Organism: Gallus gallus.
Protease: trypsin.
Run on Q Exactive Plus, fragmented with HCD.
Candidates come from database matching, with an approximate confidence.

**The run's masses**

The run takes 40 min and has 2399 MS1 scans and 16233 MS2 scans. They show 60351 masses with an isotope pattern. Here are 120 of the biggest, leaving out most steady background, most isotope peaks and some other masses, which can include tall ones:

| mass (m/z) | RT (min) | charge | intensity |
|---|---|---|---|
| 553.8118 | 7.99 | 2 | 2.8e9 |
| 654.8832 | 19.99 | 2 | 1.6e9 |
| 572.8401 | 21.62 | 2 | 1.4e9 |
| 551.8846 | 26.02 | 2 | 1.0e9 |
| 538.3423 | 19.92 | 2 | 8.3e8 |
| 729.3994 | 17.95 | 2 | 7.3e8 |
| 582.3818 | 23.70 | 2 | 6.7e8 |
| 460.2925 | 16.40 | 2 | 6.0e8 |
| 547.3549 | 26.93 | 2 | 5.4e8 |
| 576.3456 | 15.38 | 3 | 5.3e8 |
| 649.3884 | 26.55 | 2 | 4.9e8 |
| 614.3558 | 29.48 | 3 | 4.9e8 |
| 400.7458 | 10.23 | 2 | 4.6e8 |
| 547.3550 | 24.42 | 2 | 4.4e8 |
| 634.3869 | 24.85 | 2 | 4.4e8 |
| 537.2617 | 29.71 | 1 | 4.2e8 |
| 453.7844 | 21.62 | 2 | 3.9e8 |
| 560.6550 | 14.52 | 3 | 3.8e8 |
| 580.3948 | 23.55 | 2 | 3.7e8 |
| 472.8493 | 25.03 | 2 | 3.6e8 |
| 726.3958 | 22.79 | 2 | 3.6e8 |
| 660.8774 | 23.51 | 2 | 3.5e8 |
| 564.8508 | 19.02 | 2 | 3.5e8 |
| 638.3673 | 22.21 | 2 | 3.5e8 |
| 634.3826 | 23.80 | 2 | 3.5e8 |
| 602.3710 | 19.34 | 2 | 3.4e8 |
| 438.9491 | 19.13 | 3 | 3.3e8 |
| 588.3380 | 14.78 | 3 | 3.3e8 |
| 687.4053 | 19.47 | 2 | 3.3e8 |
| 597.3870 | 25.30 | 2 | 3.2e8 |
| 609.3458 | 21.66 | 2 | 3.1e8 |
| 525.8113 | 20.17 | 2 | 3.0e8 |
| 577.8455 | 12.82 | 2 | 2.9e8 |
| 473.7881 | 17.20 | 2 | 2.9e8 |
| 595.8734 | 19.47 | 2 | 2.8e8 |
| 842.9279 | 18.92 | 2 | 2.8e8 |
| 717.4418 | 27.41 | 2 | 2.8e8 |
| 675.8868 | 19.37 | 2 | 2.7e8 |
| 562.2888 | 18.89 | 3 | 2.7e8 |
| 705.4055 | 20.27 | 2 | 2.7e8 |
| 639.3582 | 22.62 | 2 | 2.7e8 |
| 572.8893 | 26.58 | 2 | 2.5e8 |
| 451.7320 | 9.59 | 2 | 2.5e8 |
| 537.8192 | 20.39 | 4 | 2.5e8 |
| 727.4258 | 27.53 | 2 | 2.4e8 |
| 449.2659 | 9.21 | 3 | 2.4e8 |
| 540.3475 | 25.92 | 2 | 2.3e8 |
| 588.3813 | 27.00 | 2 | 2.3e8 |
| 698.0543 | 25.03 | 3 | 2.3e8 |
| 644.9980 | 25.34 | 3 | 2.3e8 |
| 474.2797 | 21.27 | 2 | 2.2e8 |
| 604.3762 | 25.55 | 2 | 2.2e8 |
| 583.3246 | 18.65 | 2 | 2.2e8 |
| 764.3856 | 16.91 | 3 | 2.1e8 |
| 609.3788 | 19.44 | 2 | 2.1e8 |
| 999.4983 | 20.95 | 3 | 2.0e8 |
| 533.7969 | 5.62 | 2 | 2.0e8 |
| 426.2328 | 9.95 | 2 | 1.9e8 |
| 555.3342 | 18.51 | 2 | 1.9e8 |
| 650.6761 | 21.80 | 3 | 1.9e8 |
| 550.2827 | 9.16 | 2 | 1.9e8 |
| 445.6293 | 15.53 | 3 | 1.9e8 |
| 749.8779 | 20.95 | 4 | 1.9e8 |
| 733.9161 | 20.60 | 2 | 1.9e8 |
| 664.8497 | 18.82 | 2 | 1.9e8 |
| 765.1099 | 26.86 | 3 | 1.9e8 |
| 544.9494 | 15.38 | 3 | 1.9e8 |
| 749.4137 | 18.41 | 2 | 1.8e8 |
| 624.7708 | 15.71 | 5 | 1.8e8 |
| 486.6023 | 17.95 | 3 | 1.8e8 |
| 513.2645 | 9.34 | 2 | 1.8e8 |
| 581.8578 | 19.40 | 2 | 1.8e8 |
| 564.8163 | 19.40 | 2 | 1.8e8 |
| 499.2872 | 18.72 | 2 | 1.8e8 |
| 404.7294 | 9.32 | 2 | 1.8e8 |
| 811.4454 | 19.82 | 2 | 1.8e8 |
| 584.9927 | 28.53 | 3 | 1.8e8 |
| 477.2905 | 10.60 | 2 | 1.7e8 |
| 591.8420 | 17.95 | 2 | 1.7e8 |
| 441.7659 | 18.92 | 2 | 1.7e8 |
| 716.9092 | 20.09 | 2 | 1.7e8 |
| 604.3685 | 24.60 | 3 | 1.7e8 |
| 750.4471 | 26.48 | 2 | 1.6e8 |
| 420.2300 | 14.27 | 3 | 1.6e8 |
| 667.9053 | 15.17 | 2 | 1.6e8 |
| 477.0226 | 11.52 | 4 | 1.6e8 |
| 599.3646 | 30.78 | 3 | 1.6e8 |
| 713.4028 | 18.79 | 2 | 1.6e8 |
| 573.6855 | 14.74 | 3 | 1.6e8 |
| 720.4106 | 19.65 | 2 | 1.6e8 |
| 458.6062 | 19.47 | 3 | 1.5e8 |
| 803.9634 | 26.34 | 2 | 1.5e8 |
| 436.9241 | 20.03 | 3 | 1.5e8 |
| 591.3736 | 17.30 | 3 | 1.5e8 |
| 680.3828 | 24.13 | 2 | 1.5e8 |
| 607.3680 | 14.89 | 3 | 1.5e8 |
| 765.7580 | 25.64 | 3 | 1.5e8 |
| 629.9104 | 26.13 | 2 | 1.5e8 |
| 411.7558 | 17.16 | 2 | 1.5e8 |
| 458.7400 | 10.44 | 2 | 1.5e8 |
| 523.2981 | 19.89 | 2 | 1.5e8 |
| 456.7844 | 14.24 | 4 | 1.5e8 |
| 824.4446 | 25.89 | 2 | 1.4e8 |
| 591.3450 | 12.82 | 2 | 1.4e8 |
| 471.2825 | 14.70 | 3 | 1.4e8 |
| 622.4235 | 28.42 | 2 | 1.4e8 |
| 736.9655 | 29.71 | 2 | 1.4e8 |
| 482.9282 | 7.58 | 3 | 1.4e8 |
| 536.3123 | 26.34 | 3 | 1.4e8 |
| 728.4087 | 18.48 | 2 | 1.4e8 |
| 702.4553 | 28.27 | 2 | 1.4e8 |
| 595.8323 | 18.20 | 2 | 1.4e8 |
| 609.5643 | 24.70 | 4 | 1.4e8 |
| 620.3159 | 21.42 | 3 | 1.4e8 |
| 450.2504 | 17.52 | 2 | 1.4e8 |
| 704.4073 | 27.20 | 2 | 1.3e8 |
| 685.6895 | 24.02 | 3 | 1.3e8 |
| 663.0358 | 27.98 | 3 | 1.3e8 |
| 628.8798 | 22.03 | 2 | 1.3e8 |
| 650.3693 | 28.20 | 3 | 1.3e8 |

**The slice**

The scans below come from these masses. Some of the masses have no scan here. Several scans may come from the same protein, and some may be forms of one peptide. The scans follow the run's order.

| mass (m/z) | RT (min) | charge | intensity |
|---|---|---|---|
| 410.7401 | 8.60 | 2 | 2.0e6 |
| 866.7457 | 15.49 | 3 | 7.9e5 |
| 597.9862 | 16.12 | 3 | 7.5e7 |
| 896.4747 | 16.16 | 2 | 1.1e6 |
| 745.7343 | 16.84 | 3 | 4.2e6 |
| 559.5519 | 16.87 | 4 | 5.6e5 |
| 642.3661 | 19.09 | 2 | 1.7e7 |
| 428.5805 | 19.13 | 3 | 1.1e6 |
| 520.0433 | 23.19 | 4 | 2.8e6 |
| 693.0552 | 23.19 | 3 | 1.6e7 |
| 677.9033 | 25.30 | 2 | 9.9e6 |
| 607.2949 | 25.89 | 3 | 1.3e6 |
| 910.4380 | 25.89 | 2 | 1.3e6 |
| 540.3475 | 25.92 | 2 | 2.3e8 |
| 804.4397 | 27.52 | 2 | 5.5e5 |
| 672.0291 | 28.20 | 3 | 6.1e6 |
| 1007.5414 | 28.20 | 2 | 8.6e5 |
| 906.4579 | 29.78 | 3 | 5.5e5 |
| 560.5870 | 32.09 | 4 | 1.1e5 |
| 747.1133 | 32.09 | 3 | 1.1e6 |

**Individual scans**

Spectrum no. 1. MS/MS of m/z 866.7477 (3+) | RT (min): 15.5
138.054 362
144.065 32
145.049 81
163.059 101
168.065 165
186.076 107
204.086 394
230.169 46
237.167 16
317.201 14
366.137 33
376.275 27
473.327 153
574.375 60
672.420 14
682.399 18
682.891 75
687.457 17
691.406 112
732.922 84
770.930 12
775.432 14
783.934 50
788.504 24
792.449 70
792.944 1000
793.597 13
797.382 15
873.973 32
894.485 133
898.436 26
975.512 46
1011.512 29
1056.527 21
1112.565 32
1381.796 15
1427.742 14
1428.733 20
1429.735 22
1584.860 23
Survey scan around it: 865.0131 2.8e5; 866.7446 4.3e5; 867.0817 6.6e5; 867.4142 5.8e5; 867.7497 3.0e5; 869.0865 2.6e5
Rank 1: [+229.1629]-SN[+1216.4229]YTITPK[+229.1629] (confidence 90%)
Ions assigned:
138.054  HexNAc fragment
144.065  HexNAc fragment
168.065  HexNAc-2H2O
186.076  HexNAc-H2O
204.086  HexNAc
230.169  whole tag
237.167  y2²⁺
317.201  b1
366.137  HexHexNAc
376.275  y1
473.327  y2
574.375  y3
687.457  y4
691.406  Y0²⁺
788.504  y5
792.944  Y1²⁺
894.485  Y2²⁺
975.512  Y3²⁺
1056.527  Y4²⁺
1381.796  Y0

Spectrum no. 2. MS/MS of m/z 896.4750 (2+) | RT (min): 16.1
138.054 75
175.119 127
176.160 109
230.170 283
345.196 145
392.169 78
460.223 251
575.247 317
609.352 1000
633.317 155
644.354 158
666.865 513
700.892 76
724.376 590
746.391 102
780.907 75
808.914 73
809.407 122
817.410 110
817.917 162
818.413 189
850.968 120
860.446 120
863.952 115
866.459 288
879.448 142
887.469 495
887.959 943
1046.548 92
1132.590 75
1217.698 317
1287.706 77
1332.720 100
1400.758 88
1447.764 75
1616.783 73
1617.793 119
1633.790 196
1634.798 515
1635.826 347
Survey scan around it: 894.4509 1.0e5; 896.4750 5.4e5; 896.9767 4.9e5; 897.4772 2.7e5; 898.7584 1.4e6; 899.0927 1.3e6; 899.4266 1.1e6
Rank 1: [+229.1629]-DDDK[+229.1629]NLGALC[+57.0215]GR (confidence 99%)
Ions assigned:
175.119  y1
230.170  whole tag
345.196  b1
392.169  y3
460.223  b2
575.247  b3
609.352  y9²⁺
633.317  y6
644.354  b8²⁺
666.865  y10²⁺
700.892  b9²⁺
724.376  y11²⁺
746.391  y7
780.907  b10²⁺
809.407  b11²⁺
860.446  y8
887.469  prec-H2O²⁺
887.959  prec-NH3²⁺
1046.548  b5
1217.698  y9
1287.706  b8
1332.720  y10
1400.758  b9
1447.764  y11

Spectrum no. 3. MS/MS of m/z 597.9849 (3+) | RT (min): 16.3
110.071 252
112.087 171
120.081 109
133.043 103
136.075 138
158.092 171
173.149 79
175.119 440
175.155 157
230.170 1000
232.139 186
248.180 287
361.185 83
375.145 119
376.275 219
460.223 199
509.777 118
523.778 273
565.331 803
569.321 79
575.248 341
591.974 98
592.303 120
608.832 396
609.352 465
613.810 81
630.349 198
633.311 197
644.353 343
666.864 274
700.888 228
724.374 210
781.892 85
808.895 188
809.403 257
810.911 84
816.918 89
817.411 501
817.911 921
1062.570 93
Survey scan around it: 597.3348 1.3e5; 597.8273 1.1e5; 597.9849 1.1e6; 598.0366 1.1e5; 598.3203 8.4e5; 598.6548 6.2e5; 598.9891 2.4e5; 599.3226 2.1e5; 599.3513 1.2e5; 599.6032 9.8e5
The same neutral mass as scan 2, at another charge and at about the same time. The peaks in common include that scan's b3, b8²⁺, b9²⁺, y1, y6, y9²⁺, y10²⁺ and y11²⁺.
Rank 1: [+229.1629]-DDDK[+229.1629]NLGALC[+57.0215]GR (confidence 99%)
Ions assigned:
112.087  R-NH3 immonium
133.043  C(cam) immonium
158.092  y1-NH3
175.119  y1
230.170  whole tag
232.139  y2
375.145  y3-NH3
460.223  b2
523.778  b5²⁺
575.248  b3
591.974  prec-H2O³⁺
592.303  prec-NH3³⁺
608.832  b7²⁺
609.352  y9²⁺
633.311  y6
644.353  b8²⁺
666.864  y10²⁺
700.888  b9²⁺
724.374  y11²⁺

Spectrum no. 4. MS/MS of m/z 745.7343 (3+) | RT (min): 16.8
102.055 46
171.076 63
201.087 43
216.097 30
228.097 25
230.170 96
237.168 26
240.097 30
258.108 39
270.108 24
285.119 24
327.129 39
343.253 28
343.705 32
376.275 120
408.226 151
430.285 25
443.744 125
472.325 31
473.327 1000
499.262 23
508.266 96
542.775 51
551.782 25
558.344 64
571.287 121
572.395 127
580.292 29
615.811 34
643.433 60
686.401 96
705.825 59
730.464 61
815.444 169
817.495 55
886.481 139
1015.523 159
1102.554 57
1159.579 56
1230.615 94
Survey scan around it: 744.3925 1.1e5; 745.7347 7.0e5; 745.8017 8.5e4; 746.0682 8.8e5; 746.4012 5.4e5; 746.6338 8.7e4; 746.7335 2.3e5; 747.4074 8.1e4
Rank 1: [+229.1629]-LSQQEAESGASTSSAVPK[+229.1629] (confidence 99%)
Ions assigned:
102.055  E immonium
201.087  int. EA
216.097  int. SQ
230.170  whole tag
237.168  y2²⁺
240.097  int. QE-H2O
258.108  int. QE
343.253  b1
376.275  y1
430.285  b2
473.327  y2
558.344  b3
572.395  y3
643.433  y4
686.401  b4
730.464  y5
815.444  b5
817.495  y6
886.481  b6
1015.523  b7
1102.554  b8
1159.579  b9
1230.615  b10

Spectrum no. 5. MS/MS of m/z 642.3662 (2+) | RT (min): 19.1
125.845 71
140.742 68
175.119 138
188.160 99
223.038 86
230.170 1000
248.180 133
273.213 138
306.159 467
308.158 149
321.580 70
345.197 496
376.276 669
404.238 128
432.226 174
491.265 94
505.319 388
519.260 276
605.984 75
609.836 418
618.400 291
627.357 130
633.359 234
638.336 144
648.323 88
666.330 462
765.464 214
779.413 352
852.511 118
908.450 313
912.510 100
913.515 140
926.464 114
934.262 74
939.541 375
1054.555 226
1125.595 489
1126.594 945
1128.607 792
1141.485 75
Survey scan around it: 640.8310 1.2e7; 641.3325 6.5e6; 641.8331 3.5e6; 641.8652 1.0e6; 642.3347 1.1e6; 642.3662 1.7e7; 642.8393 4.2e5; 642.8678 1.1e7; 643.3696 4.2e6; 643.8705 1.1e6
Rank 1: [+229.1629]-DSSFIEK[+229.1629] (confidence 99%)
Ions assigned:
230.170  whole tag
345.197  b1
376.276  y1
404.238  a2
432.226  b2
491.265  a3
505.319  y2
519.260  b3
618.400  y3
633.359  prec-H2O²⁺
638.336  a4
648.323  b4-H2O
666.330  b4
765.464  y4
779.413  b5
852.511  y5
908.450  b6
939.541  y6

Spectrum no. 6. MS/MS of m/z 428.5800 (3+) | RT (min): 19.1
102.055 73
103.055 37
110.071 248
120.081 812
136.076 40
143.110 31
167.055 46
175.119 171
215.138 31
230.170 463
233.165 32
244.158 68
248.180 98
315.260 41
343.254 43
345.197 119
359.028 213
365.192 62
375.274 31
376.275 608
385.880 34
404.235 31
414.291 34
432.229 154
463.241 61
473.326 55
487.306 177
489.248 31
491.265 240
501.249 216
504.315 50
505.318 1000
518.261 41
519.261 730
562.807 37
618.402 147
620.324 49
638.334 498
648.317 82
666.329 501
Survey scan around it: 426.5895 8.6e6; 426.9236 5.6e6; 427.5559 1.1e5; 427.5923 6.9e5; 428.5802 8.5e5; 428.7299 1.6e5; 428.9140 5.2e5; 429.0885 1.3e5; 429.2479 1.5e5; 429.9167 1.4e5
Same neutral mass as scan 5, in a different charge state and at about the same time. The peaks in common include scan 5's b1, b2, b3, b4, y1, y2 and y3.
Rank 1: [+229.1629]-DSSFIEK[+229.1629] (confidence 99%)
Ions assigned:
102.055  E immonium
120.081  F immonium
230.170  whole tag
244.158  y2-H2O²⁺
345.197  b1
376.275  y1
404.235  a2
432.229  b2
487.306  y2-H2O
491.265  a3
501.249  b3-H2O
505.318  y2
519.261  b3
618.402  y3
638.334  a4
648.317  b4-H2O
666.329  b4

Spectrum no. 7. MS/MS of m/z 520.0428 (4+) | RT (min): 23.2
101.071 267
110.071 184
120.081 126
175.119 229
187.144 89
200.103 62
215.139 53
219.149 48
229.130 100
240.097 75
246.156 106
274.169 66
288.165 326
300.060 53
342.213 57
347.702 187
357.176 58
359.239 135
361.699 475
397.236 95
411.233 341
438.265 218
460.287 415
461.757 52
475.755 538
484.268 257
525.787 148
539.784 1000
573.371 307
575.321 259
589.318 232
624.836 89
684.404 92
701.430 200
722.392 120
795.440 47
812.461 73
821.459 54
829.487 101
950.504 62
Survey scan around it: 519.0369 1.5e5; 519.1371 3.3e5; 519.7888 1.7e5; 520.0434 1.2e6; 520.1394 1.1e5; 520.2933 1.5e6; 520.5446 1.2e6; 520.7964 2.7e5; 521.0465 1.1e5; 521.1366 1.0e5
Rank 1: [+229.1629]-AHHFVEQVAQQLTLAR (confidence 99%)
Ions assigned:
101.071  Q immonium
110.071  H immonium
120.081  F immonium
175.119  y1
187.144  int. LT-CO
200.103  int. AQ
215.139  int. LT
229.130  y2-NH3
246.156  y2
288.165  b3²⁺
342.213  y3-NH3
357.176  int. VEQ
359.239  y3
361.699  b4²⁺
411.233  b5²⁺
438.265  b2
460.287  y4
475.755  b6²⁺
539.784  b7²⁺
573.371  y5
575.321  b3
589.318  b8²⁺
624.836  b9²⁺
684.404  y6-NH3
701.430  y6
722.392  b4
812.461  y7-NH3
821.459  b5
829.487  y7
950.504  b6

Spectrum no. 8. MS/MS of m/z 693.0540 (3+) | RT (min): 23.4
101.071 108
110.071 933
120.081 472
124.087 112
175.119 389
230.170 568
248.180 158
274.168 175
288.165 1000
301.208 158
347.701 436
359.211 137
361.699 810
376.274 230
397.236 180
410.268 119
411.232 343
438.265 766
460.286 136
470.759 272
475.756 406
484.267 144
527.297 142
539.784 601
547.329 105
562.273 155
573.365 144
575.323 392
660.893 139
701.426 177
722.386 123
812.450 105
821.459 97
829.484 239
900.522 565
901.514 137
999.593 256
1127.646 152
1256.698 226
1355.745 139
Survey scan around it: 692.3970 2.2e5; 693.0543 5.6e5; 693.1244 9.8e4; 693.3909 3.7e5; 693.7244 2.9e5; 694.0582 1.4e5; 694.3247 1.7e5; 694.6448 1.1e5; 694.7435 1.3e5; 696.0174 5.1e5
The same neutral mass as scan 7, at another charge and at about the same time. The peaks in common include that scan's b5²⁺, b6²⁺, b7²⁺, y1, y4, y5, y6 and y7.
Rank 1: [+229.1629]-AHHFVEQVAQQLTLAR (confidence 99%)
Ions assigned:
101.071  Q immonium
110.071  H immonium
120.081  F immonium
175.119  y1
230.170  whole tag
288.165  b3²⁺
301.208  b1
361.699  b4²⁺
410.268  a2
411.232  b5²⁺
438.265  b2
460.286  y4
475.756  b6²⁺
539.784  b7²⁺
547.329  a3
573.365  y5
575.323  b3
701.426  y6
722.386  b4
812.450  y7-NH3
821.459  b5
829.484  y7
900.522  y8
999.593  y9
1127.646  y10
1256.698  y11
1355.745  y12

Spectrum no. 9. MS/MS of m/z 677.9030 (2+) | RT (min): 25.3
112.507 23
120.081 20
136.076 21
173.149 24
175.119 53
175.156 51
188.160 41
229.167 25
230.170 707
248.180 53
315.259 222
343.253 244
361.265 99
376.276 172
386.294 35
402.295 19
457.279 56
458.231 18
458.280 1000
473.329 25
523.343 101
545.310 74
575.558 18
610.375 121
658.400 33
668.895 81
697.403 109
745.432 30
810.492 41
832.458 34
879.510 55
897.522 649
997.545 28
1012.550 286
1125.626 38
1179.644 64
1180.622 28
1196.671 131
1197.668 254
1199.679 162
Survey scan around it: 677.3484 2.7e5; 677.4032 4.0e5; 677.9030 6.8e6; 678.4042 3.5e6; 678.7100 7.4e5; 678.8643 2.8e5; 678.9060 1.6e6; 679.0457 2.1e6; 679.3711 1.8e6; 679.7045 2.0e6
Rank 1: [+229.1629]-IN[+0.9840]SLSSFK[+229.1629] (confidence 99%)
Ions assigned:
120.081  F immonium
230.170  whole tag
315.259  a1
343.253  b1
376.276  y1
458.280  b2
523.343  y2
545.310  b3
610.375  y3
658.400  b4
668.895  prec-H2O²⁺
697.403  y4
745.432  b5
810.492  y5
832.458  b6
879.510  y6-H2O
897.522  y6
1012.550  y7

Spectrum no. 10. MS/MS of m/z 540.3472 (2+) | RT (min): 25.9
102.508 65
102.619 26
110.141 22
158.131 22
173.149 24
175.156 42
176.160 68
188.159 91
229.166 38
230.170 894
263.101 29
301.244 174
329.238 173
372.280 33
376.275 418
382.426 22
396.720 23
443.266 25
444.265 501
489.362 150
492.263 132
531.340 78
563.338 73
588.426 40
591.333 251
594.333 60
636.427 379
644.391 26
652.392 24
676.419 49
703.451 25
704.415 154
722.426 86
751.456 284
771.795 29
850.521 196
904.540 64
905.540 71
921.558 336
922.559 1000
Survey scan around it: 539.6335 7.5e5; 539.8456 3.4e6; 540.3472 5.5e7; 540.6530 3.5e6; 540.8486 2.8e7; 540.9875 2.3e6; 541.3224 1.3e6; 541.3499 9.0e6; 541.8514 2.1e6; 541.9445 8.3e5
Rank 1: none found

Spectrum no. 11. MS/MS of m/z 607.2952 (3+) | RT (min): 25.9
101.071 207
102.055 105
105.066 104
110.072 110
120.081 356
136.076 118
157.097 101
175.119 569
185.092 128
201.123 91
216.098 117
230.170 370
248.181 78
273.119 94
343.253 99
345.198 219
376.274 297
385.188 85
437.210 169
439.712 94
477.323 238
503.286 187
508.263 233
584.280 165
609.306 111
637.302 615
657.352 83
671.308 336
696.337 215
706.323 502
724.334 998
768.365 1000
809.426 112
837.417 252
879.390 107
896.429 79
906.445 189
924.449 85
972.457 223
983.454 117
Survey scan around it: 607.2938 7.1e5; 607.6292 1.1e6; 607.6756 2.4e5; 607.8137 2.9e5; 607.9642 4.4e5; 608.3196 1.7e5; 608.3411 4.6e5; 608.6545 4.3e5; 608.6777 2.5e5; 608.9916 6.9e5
Rank 1: [+229.1629]-DYESLSQPSFFDR (confidence 99%)
Ions assigned:
101.071  Q immonium
102.055  E immonium
120.081  F immonium
136.076  Y immonium
157.097  int. PS-CO
175.119  y1
185.092  int. PS
201.123  int. SL
216.098  int. SQ
230.170  whole tag
273.119  y2-NH3
345.198  b1
437.210  y3
439.712  y7-H2O²⁺
508.263  b2
584.280  y4
609.306  a3
637.302  b3
671.308  y5
696.337  a4
706.323  b4-H2O
724.334  b4
768.365  y6
809.426  a5
837.417  b5
879.390  y7-NH3
896.429  y7
906.445  b6-H2O
924.449  b6
983.454  y8

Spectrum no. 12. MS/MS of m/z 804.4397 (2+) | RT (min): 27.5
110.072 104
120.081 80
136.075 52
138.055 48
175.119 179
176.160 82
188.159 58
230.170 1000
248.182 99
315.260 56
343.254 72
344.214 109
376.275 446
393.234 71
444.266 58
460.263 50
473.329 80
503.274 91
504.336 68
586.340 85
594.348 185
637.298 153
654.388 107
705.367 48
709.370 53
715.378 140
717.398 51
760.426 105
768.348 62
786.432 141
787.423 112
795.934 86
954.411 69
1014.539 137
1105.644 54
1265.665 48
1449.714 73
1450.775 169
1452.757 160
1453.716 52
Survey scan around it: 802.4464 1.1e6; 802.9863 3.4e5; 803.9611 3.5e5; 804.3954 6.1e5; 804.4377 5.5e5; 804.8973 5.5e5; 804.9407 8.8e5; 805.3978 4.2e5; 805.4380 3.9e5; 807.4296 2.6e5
Rank 1: [+229.1629]-NLEEAIN[+0.9840]SMK[+229.1629] (confidence 99%)
Ions assigned:
230.170  whole tag
344.214  b1
376.275  y1
586.340  b3
594.348  y3
709.370  y4
715.378  b4
786.432  b5
795.934  prec-NH3²⁺
1014.539  b7

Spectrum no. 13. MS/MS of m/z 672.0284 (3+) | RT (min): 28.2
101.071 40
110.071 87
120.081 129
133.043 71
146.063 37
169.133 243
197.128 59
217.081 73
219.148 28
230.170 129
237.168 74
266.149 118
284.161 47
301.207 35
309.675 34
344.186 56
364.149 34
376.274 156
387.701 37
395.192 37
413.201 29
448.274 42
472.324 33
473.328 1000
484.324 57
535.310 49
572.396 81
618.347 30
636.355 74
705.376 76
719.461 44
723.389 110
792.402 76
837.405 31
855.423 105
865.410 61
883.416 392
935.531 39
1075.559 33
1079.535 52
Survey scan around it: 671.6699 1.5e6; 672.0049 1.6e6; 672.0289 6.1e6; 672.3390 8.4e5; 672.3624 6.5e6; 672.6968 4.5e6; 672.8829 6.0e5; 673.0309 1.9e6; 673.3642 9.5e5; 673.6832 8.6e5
Rank 1: [+229.1629]-AFSTSC[+57.0215]PVSEFVPK[+229.1629] (confidence 99%)
Ions assigned:
120.081  F immonium
133.043  C(cam) immonium
169.133  int. PV-CO
197.128  int. PV
217.081  int. SE
230.170  whole tag
237.168  y2²⁺
266.149  int. PVS-H2O
284.161  int. PVS
301.207  b1
364.149  int. SEF
376.274  y1
413.201  int. PVSE
448.274  b2
473.328  y2
535.310  b3
572.396  y3
618.347  b4-H2O
636.355  b4
705.376  b5-H2O
719.461  y4
723.389  b5
855.423  a6
865.410  b6-H2O
883.416  b6
935.531  y6
1079.535  b8

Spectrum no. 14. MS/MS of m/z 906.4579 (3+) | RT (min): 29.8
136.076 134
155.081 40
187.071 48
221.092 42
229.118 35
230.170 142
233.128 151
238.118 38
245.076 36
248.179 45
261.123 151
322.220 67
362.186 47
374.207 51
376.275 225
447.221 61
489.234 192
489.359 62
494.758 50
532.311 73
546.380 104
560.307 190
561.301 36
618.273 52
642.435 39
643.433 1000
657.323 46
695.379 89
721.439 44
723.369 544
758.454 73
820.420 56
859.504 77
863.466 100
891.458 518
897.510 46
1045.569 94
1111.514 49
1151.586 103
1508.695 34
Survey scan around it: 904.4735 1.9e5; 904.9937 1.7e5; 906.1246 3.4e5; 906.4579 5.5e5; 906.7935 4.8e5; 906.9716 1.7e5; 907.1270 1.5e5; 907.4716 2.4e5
Rank 1: [+229.1629]-GC[+57.0215]LYPAPYLDEYGETDPGLK[+229.1629] picked at isotope +1 (confidence 99%)
Ions assigned:
136.076  Y immonium
155.081  int. PG
187.071  int. GE
221.092  int. YG
229.118  int. LD
230.170  whole tag
233.128  int. YP-CO
245.076  int. DE
261.123  int. YP
322.220  y4²⁺
374.207  int. LYP
376.275  y1
447.221  b2
489.234  int. PYLD
489.359  y2
532.311  a3
546.380  y3
560.307  b3
618.273  int. PYLDE
643.433  y4
657.323  int. PAPYLD
723.369  b4
758.454  y5
820.420  b5
859.504  y6
863.466  a6
891.458  b6
1045.569  y8

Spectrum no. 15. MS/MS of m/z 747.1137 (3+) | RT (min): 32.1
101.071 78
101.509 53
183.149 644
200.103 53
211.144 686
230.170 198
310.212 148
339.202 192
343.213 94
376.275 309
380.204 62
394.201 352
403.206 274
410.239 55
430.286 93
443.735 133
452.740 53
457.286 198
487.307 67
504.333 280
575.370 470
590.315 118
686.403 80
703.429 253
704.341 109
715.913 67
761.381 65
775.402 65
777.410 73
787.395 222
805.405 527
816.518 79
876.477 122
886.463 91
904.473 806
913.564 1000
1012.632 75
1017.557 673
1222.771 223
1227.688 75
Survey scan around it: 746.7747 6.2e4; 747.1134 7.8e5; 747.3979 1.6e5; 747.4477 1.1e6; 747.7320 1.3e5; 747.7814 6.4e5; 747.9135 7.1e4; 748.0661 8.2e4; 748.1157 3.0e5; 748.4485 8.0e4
Rank 1: [+229.1629]-SLC[+57.0215]NTVIPIVPLQAQK[+229.1629] (confidence 99%)
Ions assigned:
101.071  Q immonium
183.149  int. IP-CO
200.103  int. QA
211.144  int. IP
230.170  whole tag
310.212  int. VIP
339.202  int. PLQ
376.275  y1
410.239  int. PLQA
430.286  b2
457.286  y6²⁺
487.307  y2-NH3
504.333  y2
575.370  y3
590.315  b3
686.403  y4-NH3
703.429  y4
777.410  a5
787.395  b5-H2O
805.405  b5
816.518  y5
876.477  a6
886.463  b6-H2O
904.473  b6
913.564  y6
1012.632  y7
1017.557  b7
1222.771  y9
1227.688  b9

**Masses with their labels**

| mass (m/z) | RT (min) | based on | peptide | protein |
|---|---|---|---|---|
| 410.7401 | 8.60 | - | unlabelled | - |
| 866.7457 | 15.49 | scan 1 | [+229.1629]-SN[+1216.4229]YTITPK[+229.1629] | COL6A2 |
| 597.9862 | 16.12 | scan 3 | [+229.1629]-DDDK[+229.1629]NLGALC[+57.0215]GR | COL6A2 |
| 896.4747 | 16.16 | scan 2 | [+229.1629]-DDDK[+229.1629]NLGALC[+57.0215]GR | COL6A2 |
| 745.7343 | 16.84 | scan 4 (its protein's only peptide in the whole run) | [+229.1629]-LSQQEAESGASTSSAVPK[+229.1629] | SELENOS (rests on one peptide) |
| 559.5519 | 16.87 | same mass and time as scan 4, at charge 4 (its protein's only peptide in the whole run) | [+229.1629]-LSQQEAESGASTSSAVPK[+229.1629] | SELENOS (rests on one peptide) |
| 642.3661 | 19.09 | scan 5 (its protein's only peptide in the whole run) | [+229.1629]-DSSFIEK[+229.1629] | POR (rests on one peptide) |
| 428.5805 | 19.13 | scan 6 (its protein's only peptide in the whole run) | [+229.1629]-DSSFIEK[+229.1629] | POR (rests on one peptide) |
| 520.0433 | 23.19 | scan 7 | [+229.1629]-AHHFVEQVAQQLTLAR | COL6A2 |
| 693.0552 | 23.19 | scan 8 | [+229.1629]-AHHFVEQVAQQLTLAR | COL6A2 |
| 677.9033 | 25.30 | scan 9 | [+229.1629]-IN[+0.9840]SLSSFK[+229.1629] | COL6A2 |
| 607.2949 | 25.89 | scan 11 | [+229.1629]-DYESLSQPSFFDR | COL6A2 |
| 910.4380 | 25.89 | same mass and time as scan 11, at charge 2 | [+229.1629]-DYESLSQPSFFDR | COL6A2 |
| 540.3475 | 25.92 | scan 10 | unlabelled | - |
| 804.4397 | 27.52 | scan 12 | [+229.1629]-NLEEAIN[+0.9840]SMK[+229.1629] | COL6A2 |
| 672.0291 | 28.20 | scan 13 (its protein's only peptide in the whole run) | [+229.1629]-AFSTSC[+57.0215]PVSEFVPK[+229.1629] | FAHD1 (rests on one peptide) |
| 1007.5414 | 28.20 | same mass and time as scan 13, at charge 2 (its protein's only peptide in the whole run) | [+229.1629]-AFSTSC[+57.0215]PVSEFVPK[+229.1629] | FAHD1 (rests on one peptide) |
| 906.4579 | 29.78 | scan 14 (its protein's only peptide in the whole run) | [+229.1629]-GC[+57.0215]LYPAPYLDEYGETDPGLK[+229.1629] picked at isotope +1 | UBR1 (rests on one peptide) |
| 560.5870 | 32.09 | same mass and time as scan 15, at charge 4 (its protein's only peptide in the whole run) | [+229.1629]-SLC[+57.0215]NTVIPIVPLQAQK[+229.1629] | UBR1 (rests on one peptide) |
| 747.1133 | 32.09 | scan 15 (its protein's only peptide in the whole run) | [+229.1629]-SLC[+57.0215]NTVIPIVPLQAQK[+229.1629] | UBR1 (rests on one peptide) |

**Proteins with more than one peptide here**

- Scans 1, 2, 3, 7, 8, 9, 11 and 12: 6 peptides of Collagen alpha-2(VI) chain (COL6A2, P15988). These scans cover residues 214-221, 681-688, 739-750, 852-867, 959-968 and 1004-1016 of its 1022 residues.
- Scans 14 and 15: 2 peptides of E3 ubiquitin-protein ligase (UBR1, A0A8V0ZM17). These scans cover residues 1213-1228 and 1696-1715 of its 1761 residues.